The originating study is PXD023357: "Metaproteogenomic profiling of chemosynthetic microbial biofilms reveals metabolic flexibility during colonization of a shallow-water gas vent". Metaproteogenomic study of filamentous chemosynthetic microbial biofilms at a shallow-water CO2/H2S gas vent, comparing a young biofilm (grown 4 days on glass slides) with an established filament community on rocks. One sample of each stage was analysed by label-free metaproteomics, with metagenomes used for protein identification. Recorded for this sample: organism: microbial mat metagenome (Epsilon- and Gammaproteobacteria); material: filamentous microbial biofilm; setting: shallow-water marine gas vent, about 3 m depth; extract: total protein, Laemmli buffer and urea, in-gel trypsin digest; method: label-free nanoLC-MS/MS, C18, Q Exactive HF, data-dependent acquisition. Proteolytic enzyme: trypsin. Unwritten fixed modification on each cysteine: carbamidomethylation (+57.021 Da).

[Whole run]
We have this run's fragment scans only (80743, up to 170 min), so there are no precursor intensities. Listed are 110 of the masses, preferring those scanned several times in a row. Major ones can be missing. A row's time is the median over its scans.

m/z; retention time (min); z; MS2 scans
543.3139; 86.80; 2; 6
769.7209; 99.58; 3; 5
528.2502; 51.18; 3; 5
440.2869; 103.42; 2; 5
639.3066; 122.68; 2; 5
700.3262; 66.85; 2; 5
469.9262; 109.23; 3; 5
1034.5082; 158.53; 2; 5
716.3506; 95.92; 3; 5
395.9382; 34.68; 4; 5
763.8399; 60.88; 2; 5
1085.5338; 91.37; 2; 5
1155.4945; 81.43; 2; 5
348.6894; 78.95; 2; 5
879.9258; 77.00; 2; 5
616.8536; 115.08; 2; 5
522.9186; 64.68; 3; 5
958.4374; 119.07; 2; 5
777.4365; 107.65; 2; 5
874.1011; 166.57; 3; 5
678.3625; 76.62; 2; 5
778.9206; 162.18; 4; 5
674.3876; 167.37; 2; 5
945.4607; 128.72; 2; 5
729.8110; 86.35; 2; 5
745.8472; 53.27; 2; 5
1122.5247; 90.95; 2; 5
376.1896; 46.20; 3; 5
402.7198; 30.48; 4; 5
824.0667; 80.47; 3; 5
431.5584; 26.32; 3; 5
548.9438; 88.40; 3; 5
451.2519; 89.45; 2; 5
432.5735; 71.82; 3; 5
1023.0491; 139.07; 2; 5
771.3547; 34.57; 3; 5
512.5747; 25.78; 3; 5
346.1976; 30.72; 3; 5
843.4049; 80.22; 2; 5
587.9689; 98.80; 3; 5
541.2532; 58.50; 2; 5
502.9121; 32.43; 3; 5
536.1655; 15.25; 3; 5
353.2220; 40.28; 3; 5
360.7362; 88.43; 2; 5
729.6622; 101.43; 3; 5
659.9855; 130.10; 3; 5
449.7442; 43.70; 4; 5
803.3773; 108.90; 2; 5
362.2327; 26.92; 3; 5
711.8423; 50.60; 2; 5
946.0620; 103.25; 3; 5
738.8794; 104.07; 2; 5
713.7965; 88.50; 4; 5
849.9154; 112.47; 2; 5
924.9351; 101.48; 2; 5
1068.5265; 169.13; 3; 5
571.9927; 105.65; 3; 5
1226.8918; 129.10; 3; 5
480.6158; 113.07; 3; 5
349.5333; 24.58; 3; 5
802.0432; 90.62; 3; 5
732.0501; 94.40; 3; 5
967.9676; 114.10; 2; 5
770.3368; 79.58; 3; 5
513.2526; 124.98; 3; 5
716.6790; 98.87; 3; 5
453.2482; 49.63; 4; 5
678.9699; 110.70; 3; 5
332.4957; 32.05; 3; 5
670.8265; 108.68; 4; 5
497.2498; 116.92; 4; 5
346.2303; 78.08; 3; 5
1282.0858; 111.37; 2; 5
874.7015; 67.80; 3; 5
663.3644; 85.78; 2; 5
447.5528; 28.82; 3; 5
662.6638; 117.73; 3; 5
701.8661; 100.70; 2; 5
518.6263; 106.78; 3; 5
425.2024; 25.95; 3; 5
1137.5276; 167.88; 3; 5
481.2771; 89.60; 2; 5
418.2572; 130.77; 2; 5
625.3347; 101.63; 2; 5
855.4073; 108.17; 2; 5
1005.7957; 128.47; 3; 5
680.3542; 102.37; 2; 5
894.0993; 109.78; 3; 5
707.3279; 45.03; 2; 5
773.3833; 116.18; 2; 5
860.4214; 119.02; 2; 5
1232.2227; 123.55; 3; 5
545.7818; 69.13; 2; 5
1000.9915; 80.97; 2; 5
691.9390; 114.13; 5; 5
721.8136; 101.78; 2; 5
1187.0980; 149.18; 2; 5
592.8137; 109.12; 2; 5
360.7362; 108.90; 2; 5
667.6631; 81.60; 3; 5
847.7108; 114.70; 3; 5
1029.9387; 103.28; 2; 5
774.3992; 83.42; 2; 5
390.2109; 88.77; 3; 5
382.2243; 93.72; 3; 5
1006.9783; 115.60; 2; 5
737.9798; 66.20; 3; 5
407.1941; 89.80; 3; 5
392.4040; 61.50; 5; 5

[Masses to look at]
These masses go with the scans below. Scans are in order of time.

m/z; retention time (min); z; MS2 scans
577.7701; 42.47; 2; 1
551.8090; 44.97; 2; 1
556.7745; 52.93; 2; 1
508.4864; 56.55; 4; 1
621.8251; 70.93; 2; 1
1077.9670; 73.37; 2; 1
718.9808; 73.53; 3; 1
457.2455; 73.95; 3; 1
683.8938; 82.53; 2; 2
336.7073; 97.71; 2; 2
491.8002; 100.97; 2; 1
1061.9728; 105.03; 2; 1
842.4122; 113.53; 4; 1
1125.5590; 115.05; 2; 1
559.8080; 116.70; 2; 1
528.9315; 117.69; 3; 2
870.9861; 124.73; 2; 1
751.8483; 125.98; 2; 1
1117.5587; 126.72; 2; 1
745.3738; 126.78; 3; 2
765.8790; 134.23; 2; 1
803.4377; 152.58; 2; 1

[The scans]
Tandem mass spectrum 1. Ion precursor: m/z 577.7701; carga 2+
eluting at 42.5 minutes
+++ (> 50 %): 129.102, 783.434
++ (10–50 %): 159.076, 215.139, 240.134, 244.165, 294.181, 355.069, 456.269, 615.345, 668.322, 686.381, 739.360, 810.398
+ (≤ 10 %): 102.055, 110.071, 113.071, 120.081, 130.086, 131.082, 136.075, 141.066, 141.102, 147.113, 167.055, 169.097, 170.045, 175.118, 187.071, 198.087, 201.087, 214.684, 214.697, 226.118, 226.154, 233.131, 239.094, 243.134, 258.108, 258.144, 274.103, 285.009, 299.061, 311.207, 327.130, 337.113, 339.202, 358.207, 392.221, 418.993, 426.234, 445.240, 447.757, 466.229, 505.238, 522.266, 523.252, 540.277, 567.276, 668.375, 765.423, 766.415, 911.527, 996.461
Assignments:
147.11	y1+
294.18	y2+
466.23	y4+
567.28	y5+
739.36	y7+
810.40	y8+
996.46	y10+
159.08	b2+
129.10	y1-H2O+
130.09	y1-NH3+
141.07	b2-H2O+
198.09	b3-H2O+
327.13	b4-H2O+
131.08	a2+
102.06	immonium E
120.08	immonium F
Match: GTGEATATGDFK, fairly high
Likely also present: IEKPAGISNPK [z=2] - b2+ 243.13, y2+ 244.17, y3+ 358.21, y4+ 445.24, y6+ 615.35, y7+ 686.38, y8+ 783.43, y9+ 911.53

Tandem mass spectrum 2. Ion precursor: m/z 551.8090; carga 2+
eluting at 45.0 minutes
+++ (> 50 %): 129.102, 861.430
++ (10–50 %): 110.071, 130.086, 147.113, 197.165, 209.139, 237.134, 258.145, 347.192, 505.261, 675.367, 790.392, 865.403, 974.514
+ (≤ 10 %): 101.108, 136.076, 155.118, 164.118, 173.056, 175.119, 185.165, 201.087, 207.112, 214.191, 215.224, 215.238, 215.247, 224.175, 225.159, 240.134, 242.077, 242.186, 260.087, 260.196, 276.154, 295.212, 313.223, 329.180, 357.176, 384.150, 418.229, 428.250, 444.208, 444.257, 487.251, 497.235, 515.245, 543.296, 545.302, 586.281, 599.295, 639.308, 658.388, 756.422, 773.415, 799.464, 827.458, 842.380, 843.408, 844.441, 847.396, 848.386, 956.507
Assignments:
147.11	y1+
276.15	y2+
347.19	y3+
418.23	y4+
505.26	y5+
675.37	y7+
790.39	y8+
861.43	y9+
974.51	y10+
242.19	b2+
313.22	b3+
428.25	b4+
756.42	b8+
827.46	b9+
956.51	b10+
129.10	y1-H2O+
130.09	y1-NH3+
258.15	y2-H2O+
329.18	y3-H2O+
487.25	y5-H2O+
224.18	b2-H2O+
225.16	b2-NH3+
295.21	b3-H2O+
101.11	a1+
214.19	a2+
799.46	a9+
543.30	prec-NH3++
173.06	int. DG
201.09	int. AE
357.18	int. IADG
Match: KIADGLSAAEK, high

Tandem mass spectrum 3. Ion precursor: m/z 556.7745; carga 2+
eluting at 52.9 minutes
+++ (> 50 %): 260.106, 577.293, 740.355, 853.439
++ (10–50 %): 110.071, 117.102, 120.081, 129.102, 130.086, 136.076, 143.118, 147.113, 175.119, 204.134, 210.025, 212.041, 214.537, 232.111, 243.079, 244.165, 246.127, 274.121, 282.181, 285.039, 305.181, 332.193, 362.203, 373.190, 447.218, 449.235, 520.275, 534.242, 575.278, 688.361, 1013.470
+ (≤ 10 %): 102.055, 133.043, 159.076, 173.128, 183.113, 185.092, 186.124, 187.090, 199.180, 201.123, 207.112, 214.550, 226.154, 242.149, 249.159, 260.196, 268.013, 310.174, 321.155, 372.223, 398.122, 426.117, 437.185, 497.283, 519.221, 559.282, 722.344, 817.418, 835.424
Assignments:
147.11	y1+
204.13	y2+
305.18	y3+
362.20	y4+
449.24	y5+
520.28	y6+
577.29	y7+
740.36	y8+
853.44	y9+
1013.47	y10+
260.11	b2+
373.19	b3+
129.10	y1-H2O+
130.09	y1-NH3+
186.12	y2-H2O+
559.28	y7-H2O+
722.34	y8-H2O+
835.42	y9-H2O+
232.11	a2+
159.08	int. AS
246.13	int. CL-CO
274.12	int. CL
437.19	int. CLY
133.04	immonium C(cam)
136.08	immonium Y
Match: VCLYGASGTGK, high

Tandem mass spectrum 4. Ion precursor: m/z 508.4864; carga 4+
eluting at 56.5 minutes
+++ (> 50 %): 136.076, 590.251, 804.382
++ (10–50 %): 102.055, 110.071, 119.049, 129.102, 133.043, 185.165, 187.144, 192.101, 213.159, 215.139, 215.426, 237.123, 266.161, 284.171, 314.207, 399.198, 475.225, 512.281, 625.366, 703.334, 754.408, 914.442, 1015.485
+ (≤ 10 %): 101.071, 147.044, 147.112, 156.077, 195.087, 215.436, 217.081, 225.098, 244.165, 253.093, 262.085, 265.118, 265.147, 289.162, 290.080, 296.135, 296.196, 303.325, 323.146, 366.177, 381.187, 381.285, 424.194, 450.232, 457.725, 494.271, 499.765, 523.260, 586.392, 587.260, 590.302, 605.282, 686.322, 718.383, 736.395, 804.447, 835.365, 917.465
Assignments:
147.11	y1+
284.17	y2+
399.20	y3+
512.28	y4+
625.37	y5+
754.41	y6+
914.44	y7+
457.73	y7++
1015.49	y8+
265.12	b2+
587.26	b5+
686.32	b6+
129.10	y1-H2O+
266.16	y2-H2O+
381.19	y3-H2O+
494.27	y4-H2O+
736.40	y6-H2O+
237.12	a2+
296.14	int. TGH
323.15	int. GHQ
366.18	int. IDH
424.19	int. TGHQ
101.07	immonium Q
102.06	immonium E
110.07	immonium H
133.04	immonium C(cam)
136.08	immonium Y
Match: YTGHQVNSETCELIDHK, high

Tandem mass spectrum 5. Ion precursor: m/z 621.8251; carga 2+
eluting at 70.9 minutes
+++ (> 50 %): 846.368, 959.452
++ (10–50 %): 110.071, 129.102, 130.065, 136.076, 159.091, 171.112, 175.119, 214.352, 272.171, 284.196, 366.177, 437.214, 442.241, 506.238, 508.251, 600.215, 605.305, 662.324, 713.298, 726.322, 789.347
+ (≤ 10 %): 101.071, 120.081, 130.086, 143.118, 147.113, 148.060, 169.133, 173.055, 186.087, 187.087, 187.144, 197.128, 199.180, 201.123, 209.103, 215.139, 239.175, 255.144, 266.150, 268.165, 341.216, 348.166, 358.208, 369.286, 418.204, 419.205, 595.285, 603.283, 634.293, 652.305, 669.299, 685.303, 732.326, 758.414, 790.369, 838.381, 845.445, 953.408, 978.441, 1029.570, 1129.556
Assignments:
175.12	y1+
418.20	y3+
603.28	y5+
732.33	y6+
789.35	y7+
846.37	y8+
959.45	y9+
1129.56	y11+
171.11	b2+
284.20	b3+
143.12	a2+
341.22	int. GILG
101.07	immonium Q
Match: LGILGGENAQDR, high

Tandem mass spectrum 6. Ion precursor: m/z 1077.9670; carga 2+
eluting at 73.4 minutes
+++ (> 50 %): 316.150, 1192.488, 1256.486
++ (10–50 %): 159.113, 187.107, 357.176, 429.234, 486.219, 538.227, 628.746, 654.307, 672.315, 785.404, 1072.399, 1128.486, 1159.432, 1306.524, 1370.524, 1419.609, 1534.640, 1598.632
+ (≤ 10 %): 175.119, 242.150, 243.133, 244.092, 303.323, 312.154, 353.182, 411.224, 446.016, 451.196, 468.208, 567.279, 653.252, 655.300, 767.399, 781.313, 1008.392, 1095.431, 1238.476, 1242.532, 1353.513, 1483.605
Assignments:
175.12	y1+
451.20	y3+
538.23	y4+
653.25	y5+
781.31	y6+
1072.40	y9+
1159.43	y10+
1256.49	y11+
628.75	y11++
1370.52	y12+
1483.61	y13+
1598.63	y14+
187.11	b2+
316.15	b3+
429.23	b4+
672.32	b6+
785.40	b7+
1095.43	y10-CH4SO+
1192.49	y11-CH4SO+
1238.48	y11-H2O+
1306.52	y12-CH4SO+
1353.51	y12-NH3+
1419.61	y13-CH4SO+
1534.64	y14-CH4SO+
411.22	b4-H2O+
654.31	b6-H2O+
159.11	a2+
242.15	int. IQ
243.13	int. EI
244.09	int. QD
357.18	int. IQD
486.22	int. EIQD
Match: SVEIQDINPSGSM[Oxidation]QDSM[Oxidation]ER, high

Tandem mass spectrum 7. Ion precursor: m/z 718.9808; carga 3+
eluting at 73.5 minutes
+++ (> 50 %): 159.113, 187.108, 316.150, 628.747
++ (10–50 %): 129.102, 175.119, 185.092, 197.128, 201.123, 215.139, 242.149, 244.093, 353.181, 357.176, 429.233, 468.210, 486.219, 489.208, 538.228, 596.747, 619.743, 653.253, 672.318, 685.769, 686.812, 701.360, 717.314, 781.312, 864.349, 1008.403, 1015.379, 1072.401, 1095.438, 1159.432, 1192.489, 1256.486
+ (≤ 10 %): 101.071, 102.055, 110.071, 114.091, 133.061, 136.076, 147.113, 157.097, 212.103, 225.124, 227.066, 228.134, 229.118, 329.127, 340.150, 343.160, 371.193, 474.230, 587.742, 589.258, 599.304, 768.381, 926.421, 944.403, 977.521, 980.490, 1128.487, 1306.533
The same neutral mass as scan 6, at another charge and at about the same time. The peaks in common include that scan's y1+, y4+, y5+, y6+, y9+, y10+, y11+ and y11++.
Assignments:
175.12	y1+
538.23	y4+
653.25	y5+
781.31	y6+
1015.38	y8+
1072.40	y9+
1159.43	y10+
1256.49	y11+
628.75	y11++
685.77	y12++
187.11	b2+
316.15	b3+
429.23	b4+
672.32	b6+
474.23	y4-CH4SO+
589.26	y5-CH4SO+
717.31	y6-CH4SO+
864.35	y7-CH4SO+
1008.40	y9-CH4SO+
1095.44	y10-CH4SO+
1192.49	y11-CH4SO+
596.75	y11-CH4SO++
619.74	y11-H2O++
1306.53	y12-CH4SO+
768.38	b7-NH3+
159.11	a2+
157.10	int. PS-CO
185.09	int. PS
201.12	int. VE-CO
212.10	int. NP
228.13	int. IN
229.12	int. VE
242.15	int. IQ
244.09	int. QD
343.16	int. DIN
353.18	int. EIQ-H2O
357.18	int. IQD
371.19	int. EIQ
486.22	int. EIQD
101.07	immonium Q
102.06	immonium E
Match: SVEIQDINPSGSM[Oxidation]QDSM[Oxidation]ER, high

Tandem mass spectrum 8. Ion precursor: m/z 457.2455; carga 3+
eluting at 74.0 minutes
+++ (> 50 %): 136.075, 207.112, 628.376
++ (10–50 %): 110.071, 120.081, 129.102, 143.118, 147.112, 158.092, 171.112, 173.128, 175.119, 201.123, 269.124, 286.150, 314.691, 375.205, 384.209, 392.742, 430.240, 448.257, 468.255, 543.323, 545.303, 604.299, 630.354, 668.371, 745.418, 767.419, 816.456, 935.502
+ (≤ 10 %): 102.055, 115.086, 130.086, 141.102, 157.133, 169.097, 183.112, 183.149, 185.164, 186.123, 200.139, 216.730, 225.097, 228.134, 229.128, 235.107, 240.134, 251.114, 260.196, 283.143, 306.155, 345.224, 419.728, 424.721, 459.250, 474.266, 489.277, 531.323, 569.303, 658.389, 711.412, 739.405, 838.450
Assignments:
175.12	y1+
430.24	y4+
543.32	y5+
630.35	y6+
767.42	y7+
384.21	y7++
838.45	y8+
419.73	y8++
935.50	y9+
468.26	y9++
235.11	b2+
158.09	y1-NH3+
229.13	y2-NH3+
375.21	y7-H2O++
459.25	y9-H2O++
207.11	a2+
141.10	int. PA-CO
169.10	int. PA
173.13	int. SL-CO
183.11	int. SL-H2O
201.12	int. SL
225.10	int. HS
306.16	int. PAH
110.07	immonium H
136.08	immonium Y
Match: AYSLPAHSLPSAR, high

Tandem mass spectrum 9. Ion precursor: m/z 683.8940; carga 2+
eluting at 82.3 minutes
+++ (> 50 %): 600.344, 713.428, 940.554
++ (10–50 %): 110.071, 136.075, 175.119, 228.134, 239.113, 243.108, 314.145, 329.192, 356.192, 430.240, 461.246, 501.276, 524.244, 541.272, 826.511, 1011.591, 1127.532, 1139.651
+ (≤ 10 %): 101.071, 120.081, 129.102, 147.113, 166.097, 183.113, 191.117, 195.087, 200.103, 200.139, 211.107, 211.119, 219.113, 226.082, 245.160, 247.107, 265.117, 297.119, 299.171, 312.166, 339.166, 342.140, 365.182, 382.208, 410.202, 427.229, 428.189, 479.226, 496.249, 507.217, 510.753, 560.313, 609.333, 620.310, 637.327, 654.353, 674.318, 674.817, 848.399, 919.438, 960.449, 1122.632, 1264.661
Assignments:
175.12	y1+
329.19	y3+
430.24	y4+
501.28	y5+
600.34	y6+
713.43	y7+
826.51	y8+
940.55	y9+
1011.59	y10+
1139.65	y11+
228.13	b2+
356.19	b3+
427.23	b4+
541.27	b5+
654.35	b6+
312.17	y3-NH3+
1122.63	y11-NH3+
211.11	b2-NH3+
339.17	b3-NH3+
410.20	b4-NH3+
524.24	b5-NH3+
637.33	b6-NH3+
200.14	a2+
200.10	int. QA
243.11	int. NQ
299.17	int. ANI
314.15	int. NQA
428.19	int. NQAN
101.07	immonium Q
Match: INQANIIVATPGR, high

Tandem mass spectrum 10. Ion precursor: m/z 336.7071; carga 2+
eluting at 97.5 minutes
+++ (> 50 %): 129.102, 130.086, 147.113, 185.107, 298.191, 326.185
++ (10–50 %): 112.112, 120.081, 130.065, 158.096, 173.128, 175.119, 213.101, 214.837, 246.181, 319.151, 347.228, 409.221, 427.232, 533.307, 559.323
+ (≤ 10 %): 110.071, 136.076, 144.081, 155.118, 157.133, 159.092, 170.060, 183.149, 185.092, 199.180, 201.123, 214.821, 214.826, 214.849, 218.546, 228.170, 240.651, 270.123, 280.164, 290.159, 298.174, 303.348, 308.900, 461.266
Assignments: -
Match: no reliable match

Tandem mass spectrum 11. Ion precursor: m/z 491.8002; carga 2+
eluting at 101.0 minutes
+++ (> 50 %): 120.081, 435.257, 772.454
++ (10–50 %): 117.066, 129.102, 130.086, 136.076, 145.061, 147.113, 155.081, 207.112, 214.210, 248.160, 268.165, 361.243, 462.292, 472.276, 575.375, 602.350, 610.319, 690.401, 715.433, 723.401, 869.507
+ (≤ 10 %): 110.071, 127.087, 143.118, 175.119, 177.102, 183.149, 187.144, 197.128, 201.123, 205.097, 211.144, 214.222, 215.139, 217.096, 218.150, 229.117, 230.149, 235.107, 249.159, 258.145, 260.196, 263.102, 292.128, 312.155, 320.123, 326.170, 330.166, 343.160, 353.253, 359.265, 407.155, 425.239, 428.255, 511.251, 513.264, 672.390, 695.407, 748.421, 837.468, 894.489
Assignments:
147.11	y1+
260.20	y2+
359.27	y3+
602.35	y6+
715.43	y7+
772.45	y8+
869.51	y9+
435.26	y9++
211.14	b2+
268.17	b3+
723.40	b8+
129.10	y1-H2O+
130.09	y1-NH3+
183.15	a2+
695.41	a8+
343.16	int. GGEV
511.25	int. PGLGGE
Match: IPGLGGEVLK, high

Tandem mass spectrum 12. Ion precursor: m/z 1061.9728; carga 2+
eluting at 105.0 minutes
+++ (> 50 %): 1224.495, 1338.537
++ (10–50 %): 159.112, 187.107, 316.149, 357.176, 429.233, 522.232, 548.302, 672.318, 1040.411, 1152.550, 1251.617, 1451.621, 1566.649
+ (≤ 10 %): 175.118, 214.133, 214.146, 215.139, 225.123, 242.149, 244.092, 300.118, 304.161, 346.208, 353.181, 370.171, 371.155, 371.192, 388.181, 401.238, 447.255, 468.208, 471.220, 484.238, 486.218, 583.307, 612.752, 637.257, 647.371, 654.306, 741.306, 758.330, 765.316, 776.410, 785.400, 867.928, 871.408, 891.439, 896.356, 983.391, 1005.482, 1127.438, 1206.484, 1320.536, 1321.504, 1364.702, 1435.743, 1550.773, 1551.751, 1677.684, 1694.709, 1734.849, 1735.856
Compared with scan 6, this peptide measures about 31.99 Da lighter. Shared peaks include that scan's b2+, b3+, b4+, b6+, b7+ and y1+. Moved by the same mass, divided by the ion's charge: that scan's y9+ to 1040.41, y10+ to 1127.44, y11+ to 1224.50, y11++ to 612.75, y12+ to 1338.54.
Assignments:
175.12	y1+
304.16	y2+
522.23	y4+
637.26	y5+
765.32	y6+
896.36	y7+
983.39	y8+
1040.41	y9+
1127.44	y10+
1224.50	y11+
612.75	y11++
1338.54	y12+
1451.62	y13+
1566.65	y14+
1694.71	y15+
187.11	b2+
316.15	b3+
429.23	b4+
672.32	b6+
785.40	b7+
1206.48	y11-H2O+
1320.54	y12-H2O+
1321.50	y12-NH3+
1677.68	y15-NH3+
654.31	b6-H2O+
159.11	a2+
401.24	a4+
242.15	int. IQ
244.09	int. QD
353.18	int. EIQ-H2O
357.18	int. IQD
371.19	int. EIQ
471.22	int. QDIN
486.22	int. EIQD
Match: SVEIQDINPSGSMQDSMER, high

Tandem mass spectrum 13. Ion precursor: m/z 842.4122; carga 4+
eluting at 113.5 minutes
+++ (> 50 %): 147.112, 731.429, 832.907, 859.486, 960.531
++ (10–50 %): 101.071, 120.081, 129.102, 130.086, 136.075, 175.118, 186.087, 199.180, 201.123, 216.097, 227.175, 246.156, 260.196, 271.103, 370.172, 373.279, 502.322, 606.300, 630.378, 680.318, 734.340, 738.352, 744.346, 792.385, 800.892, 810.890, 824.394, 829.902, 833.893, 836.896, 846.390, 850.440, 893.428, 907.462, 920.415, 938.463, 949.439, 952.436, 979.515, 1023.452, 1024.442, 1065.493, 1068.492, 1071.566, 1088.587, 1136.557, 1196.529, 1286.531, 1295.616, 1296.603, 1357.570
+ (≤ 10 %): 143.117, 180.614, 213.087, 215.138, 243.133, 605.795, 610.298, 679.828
Assignments:
147.11	y1+
260.20	y2+
373.28	y3+
502.32	y4+
630.38	y5+
731.43	y6+
859.49	y7+
960.53	y8+
1088.59	y9+
850.44	b7+
680.32	b11++
744.35	b12++
800.89	b13++
893.43	b15++
1065.49	b19++
129.10	y1-H2O+
130.09	y1-NH3+
1071.57	y9-NH3+
605.80	b10-H2O++
792.39	b13-NH3++
186.09	int. GQ
199.18	int. LI-CO
215.14	int. EL-CO
216.10	int. SQ
227.18	int. LI
243.13	int. EL
101.07	immonium Q
136.08	immonium Y
606.30	b10-H2O++ iso1
Match: EDKVHQIYSQMQLGQAQ[Deamidated]SGM[Oxidation]QTQTQELIK at M+2, medium; alternatively EDKVHQIYSQMQLGQAQSGM[Oxidation]QTQTQELIK at M+3, very low; alternatively EDKVHQIYSQMQLGQAQSGM[Oxidation]QTQTQELLK at M+3, very low; alternatively EDKVHQIYSQMQLGQ[Deamidated]AQSGM[Oxidation]QTQTQELIK at M+2, very low

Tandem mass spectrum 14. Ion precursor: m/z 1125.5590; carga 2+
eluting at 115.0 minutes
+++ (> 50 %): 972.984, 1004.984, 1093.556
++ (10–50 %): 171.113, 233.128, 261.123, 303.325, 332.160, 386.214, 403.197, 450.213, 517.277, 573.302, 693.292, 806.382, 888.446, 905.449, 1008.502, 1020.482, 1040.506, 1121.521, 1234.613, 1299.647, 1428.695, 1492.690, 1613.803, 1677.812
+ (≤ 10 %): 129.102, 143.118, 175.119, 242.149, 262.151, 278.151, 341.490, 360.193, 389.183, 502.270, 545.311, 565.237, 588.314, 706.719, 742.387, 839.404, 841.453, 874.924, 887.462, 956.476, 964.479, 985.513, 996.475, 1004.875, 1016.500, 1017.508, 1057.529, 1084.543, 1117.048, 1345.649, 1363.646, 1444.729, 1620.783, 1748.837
Assignments:
175.12	y1+
1234.61	y11+
1363.65	y12+
1492.69	y13+
1620.78	y14+
1677.81	y15+
839.40	y15++
1748.84	y16+
874.92	y16++
1004.98	y18++
1040.51	y19++
171.11	b2+
242.15	b3+
502.27	b5+
573.30	b6+
887.46	b9+
1016.50	b10+
1299.65	y12-CH4SO+
1345.65	y12-H2O+
1428.70	y13-CH4SO+
1613.80	y15-CH4SO+
972.98	y18-CH4SO++
996.48	y18-NH3++
1008.50	y19-CH4SO++
143.12	a2+
545.31	a6+
1093.56	prec-CH4SO++
1117.05	prec-NH3++
332.16	int. APY
389.18	int. PYAG
403.20	int. APYA
517.28	int. PYAGK
1017.51	b10+ iso1
Match: AVAPYAGKEEM[Oxidation]TDVLDVQAAR, high

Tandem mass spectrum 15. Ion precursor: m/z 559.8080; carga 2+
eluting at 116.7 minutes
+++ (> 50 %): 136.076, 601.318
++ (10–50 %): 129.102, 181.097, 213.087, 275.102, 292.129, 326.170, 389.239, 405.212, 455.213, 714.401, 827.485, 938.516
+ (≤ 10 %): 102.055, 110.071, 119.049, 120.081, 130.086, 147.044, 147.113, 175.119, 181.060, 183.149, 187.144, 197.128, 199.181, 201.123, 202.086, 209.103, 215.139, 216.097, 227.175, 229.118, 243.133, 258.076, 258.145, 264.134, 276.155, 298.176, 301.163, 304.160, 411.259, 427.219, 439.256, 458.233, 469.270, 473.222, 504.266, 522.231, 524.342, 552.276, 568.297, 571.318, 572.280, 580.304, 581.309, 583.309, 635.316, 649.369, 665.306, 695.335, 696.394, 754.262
Assignments:
147.11	y1+
276.16	y2+
389.24	y3+
504.27	y4+
601.32	y5+
301.16	y5++
714.40	y6+
827.49	y7+
292.13	b2+
405.21	b3+
129.10	y1-H2O+
130.09	y1-NH3+
258.15	y2-H2O+
583.31	y5-H2O+
696.39	y6-H2O+
938.52	y8-NH3+
469.27	y8-H2O++
275.10	b2-NH3+
264.13	a2+
199.18	int. LL-CO
201.12	int. DI-CO
213.09	int. PD
215.14	int. IE-CO
227.18	int. LL
229.12	int. DI
243.13	int. IE
326.17	int. LPD
439.26	int. LLPD
455.21	int. PDIE
102.06	immonium E
136.08	immonium Y
Match: YQLLPDIEK, high

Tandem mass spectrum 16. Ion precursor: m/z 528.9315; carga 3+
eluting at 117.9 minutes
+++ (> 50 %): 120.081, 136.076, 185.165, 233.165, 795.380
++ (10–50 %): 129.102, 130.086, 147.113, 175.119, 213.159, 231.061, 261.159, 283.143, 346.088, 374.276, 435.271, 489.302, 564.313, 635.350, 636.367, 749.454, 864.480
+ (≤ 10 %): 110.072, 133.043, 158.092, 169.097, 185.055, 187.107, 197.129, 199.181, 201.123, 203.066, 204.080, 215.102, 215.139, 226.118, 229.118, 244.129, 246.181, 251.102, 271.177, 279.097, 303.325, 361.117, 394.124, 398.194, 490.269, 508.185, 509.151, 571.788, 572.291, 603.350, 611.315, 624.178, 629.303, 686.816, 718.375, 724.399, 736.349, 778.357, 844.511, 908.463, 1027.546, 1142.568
Assignments:
147.11	y1+
246.18	y2+
374.28	y3+
489.30	y4+
636.37	y5+
749.45	y6+
864.48	y7+
1027.55	y8+
1142.57	y9+
571.79	y9++
629.30	y10++
686.82	y11++
736.35	y12++
213.16	b2+
129.10	y1-H2O+
130.09	y1-NH3+
185.17	a2+
187.11	int. VD-CO
201.12	int. DL-CO
203.07	int. DD-CO
215.10	int. VD
229.12	int. DL
231.06	int. DD
233.17	int. LF-CO
244.13	int. DK
251.10	int. DY-CO
261.16	int. LF
279.10	int. DY
346.09	int. DDD
394.12	int. DDY
509.15	int. DDDY
120.08	immonium F
136.08	immonium Y
572.29	y9++ iso1
Match: LVDDDYDLFDKVK, high

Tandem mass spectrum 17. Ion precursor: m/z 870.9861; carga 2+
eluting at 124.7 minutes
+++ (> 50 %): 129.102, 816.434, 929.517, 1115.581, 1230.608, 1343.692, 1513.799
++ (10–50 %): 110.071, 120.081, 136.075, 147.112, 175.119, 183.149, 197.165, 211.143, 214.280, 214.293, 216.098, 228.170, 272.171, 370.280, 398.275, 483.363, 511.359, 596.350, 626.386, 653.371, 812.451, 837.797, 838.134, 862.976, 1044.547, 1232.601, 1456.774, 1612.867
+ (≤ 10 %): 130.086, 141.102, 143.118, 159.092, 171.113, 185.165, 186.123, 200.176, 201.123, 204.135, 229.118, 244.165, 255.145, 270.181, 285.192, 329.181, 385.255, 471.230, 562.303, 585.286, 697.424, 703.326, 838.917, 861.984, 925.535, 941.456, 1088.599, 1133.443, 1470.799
Assignments:
175.12	y1+
272.17	y2+
385.26	y3+
596.35	y5+
653.37	y6+
816.43	y7+
929.52	y8+
1044.55	y9+
1115.58	y10+
1230.61	y11+
1343.69	y12+
1456.77	y13+
1513.80	y14+
1612.87	y15+
228.17	b2+
285.19	b3+
398.28	b4+
511.36	b5+
626.39	b6+
697.42	b7+
812.45	b8+
925.54	b9+
1088.60	b10+
255.15	y2-NH3+
211.14	b2-NH3+
200.18	a2+
370.28	a4+
483.36	a5+
861.98	prec-H2O++
143.12	int. GI-CO
171.11	int. GI
201.12	int. LD-CO
229.12	int. LD
270.18	int. VGI
136.08	immonium Y
Match: KVGILDADIYGPNIPR, low; alternatively KVGLLDADIYGPNIPR, low

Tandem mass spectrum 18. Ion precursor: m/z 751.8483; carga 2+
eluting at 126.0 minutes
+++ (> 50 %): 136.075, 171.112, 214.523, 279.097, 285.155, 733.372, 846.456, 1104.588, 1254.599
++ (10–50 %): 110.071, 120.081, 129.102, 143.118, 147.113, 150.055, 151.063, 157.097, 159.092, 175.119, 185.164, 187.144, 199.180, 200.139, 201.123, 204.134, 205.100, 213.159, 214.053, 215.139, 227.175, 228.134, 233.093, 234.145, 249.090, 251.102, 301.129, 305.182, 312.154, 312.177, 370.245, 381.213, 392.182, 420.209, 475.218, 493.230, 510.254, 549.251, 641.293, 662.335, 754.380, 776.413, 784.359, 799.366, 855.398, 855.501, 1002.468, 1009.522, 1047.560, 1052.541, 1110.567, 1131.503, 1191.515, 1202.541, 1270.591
Assignments: -
Match: unidentified

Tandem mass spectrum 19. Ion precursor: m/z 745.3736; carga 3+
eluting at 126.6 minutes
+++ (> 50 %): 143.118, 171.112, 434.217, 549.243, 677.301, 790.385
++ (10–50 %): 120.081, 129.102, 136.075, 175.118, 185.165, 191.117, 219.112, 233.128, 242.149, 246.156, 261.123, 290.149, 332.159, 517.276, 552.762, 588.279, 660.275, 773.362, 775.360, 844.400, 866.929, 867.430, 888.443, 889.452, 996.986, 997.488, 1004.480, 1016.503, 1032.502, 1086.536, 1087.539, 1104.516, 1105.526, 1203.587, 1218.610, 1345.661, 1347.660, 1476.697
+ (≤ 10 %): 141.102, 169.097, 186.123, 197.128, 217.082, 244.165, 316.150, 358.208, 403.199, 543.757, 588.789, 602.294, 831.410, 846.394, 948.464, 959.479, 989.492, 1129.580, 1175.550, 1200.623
Against scan 14, this peptide measures about 16.00 Da lighter. Recurring here: scan 14's b2+, b3+, b10+ and y1+. Shifted by that mass, divided by the ion's charge: that scan's y11+ to 1218.61, y12+ to 1347.66, y13+ to 1476.70, y15++ to 831.41, y16++ to 866.93.
Assignments:
175.12	y1+
246.16	y2+
1218.61	y11+
1347.66	y12+
1476.70	y13+
831.41	y15++
866.93	y16++
948.46	y17++
996.99	y18++
1032.50	y19++
171.11	b2+
242.15	b3+
1016.50	b10+
143.12	a2+
316.15	int. TDV
332.16	int. APY
403.20	int. APYA
517.28	int. PYAGK
136.08	immonium Y
867.43	y16++ iso1
997.49	y18++ iso1
Match: AVAPYAGKEEMTDVLDVQAAR, high

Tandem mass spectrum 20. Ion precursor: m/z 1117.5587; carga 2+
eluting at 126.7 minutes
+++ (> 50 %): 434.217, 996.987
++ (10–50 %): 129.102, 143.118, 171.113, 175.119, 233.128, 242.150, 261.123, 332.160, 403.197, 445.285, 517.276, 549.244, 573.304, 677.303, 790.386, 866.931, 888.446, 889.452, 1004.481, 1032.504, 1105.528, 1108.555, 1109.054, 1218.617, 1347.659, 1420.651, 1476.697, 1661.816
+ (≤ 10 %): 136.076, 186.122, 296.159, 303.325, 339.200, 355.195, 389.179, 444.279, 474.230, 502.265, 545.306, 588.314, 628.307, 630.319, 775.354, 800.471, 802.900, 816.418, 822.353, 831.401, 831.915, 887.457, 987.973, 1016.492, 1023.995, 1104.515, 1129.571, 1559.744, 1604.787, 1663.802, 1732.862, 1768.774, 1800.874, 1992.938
Same neutral mass as scan 19, at another charge and at about the same time. Shared peaks include that scan's y1+, y11+, y12+, y13+, y15++, y16++, y18++ and y19++.
Assignments:
175.12	y1+
1218.62	y11+
1347.66	y12+
1476.70	y13+
1604.79	y14+
802.90	y14++
1661.82	y15+
831.40	y15++
1732.86	y16+
866.93	y16++
1992.94	y18+
996.99	y18++
1032.50	y19++
171.11	b2+
242.15	b3+
339.20	b4+
502.27	b5+
573.30	b6+
630.32	b7+
887.46	b9+
1016.49	b10+
987.97	y18-H2O++
1024.00	y19-NH3++
143.12	a2+
545.31	a6+
1108.56	prec-H2O++
1109.05	prec-NH3++
186.12	int. GK
233.13	int. PY-CO
261.12	int. PY
332.16	int. APY
389.18	int. PYAG
403.20	int. APYA
517.28	int. PYAGK
136.08	immonium Y
Match: AVAPYAGKEEMTDVLDVQAAR, high

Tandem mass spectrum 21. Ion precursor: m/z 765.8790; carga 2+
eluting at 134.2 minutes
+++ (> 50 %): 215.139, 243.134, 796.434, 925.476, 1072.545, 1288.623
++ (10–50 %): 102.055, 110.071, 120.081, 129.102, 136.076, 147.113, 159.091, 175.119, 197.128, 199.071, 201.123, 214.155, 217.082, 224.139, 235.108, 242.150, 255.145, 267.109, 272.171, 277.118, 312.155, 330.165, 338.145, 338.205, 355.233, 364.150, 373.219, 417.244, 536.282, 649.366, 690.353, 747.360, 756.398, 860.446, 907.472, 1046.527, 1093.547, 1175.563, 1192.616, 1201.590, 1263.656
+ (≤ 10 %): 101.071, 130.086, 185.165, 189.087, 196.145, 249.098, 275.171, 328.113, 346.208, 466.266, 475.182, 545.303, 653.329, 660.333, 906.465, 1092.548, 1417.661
Assignments:
175.12	y1+
272.17	y2+
373.22	y3+
536.28	y4+
649.37	y5+
796.43	y6+
925.48	y7+
1072.55	y8+
1201.59	y9+
1288.62	y10+
1417.66	y11+
243.13	b2+
330.17	b3+
255.15	y2-NH3+
907.47	y7-H2O+
312.16	b3-H2O+
215.14	a2+
189.09	int. ES-CO
199.07	int. ES-H2O
217.08	int. ES
277.12	int. EF
364.15	int. SEF
102.06	immonium E
120.08	immonium F
136.08	immonium Y
Match: LESEFEFIYTPR, high

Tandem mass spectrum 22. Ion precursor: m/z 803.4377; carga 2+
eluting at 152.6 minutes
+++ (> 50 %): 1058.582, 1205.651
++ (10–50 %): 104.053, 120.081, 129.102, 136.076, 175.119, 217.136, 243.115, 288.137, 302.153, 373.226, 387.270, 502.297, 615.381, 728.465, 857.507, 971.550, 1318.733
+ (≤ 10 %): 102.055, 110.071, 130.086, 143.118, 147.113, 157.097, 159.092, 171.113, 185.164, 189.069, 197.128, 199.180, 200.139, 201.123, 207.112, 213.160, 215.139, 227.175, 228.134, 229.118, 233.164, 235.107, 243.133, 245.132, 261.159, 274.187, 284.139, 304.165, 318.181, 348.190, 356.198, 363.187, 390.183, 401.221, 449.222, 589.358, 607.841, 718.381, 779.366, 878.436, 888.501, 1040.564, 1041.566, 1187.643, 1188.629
Assignments:
175.12	y1+
274.19	y2+
387.27	y3+
502.30	y4+
615.38	y5+
728.47	y6+
857.51	y7+
971.55	y8+
1058.58	y9+
1205.65	y10+
1318.73	y11+
157.10	b2+
288.14	b3+
401.22	b4+
1040.56	y9-H2O+
1187.64	y10-H2O+
1188.63	y10-NH3+
129.10	a2+
373.23	a4+
185.16	int. IV-CO
189.07	int. GM
199.18	int. II-CO
201.12	int. ID-CO
207.11	int. FS-CO
213.16	int. IV
215.14	int. EI-CO
217.14	int. ML-CO
227.18	int. II
229.12	int. ID
233.16	int. LF-CO
235.11	int. FS
243.13	int. EI
245.13	int. ML
261.16	int. LF
302.15	int. GML
348.19	int. LFS
102.06	immonium E
104.05	immonium M
120.08	immonium F
Match: VGMLFSNEIIDIVR, high
Likely also present: VAFMPWYGYNYEDAIIISEK [z=3] - y1+ 147.11, b2+ 171.11, b3+ 318.18, y3+ 363.19, b4+ 449.22, y5+ 589.36, y8+ 888.50

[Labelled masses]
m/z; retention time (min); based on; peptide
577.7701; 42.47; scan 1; GTGEATATGDFK
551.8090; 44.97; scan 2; KIADGLSAAEK
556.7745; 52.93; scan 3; VCLYGASGTGK
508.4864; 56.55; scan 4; YTGHQVNSETCELIDHK
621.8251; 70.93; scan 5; LGILGGENAQDR
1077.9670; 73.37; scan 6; SVEIQDINPSGSM[Oxidation]QDSM[Oxidation]ER
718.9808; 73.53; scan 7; SVEIQDINPSGSM[Oxidation]QDSM[Oxidation]ER
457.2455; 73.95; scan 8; AYSLPAHSLPSAR
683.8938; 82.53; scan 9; INQANIIVATPGR
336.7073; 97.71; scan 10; no label
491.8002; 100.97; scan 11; IPGLGGEVLK
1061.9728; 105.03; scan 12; SVEIQDINPSGSMQDSMER
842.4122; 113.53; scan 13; EDKVHQIYSQMQLGQAQ[Deamidated]SGM[Oxidation]QTQTQELIK at M+2 (I or L uncertain)
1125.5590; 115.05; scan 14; AVAPYAGKEEM[Oxidation]TDVLDVQAAR
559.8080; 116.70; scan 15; YQLLPDIEK
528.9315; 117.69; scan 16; LVDDDYDLFDKVK
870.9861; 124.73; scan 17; KVGILDADIYGPNIPR (I or L uncertain)
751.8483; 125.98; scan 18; no label
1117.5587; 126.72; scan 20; AVAPYAGKEEMTDVLDVQAAR
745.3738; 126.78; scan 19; AVAPYAGKEEMTDVLDVQAAR
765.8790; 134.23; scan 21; LESEFEFIYTPR
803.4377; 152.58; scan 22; VGMLFSNEIIDIVR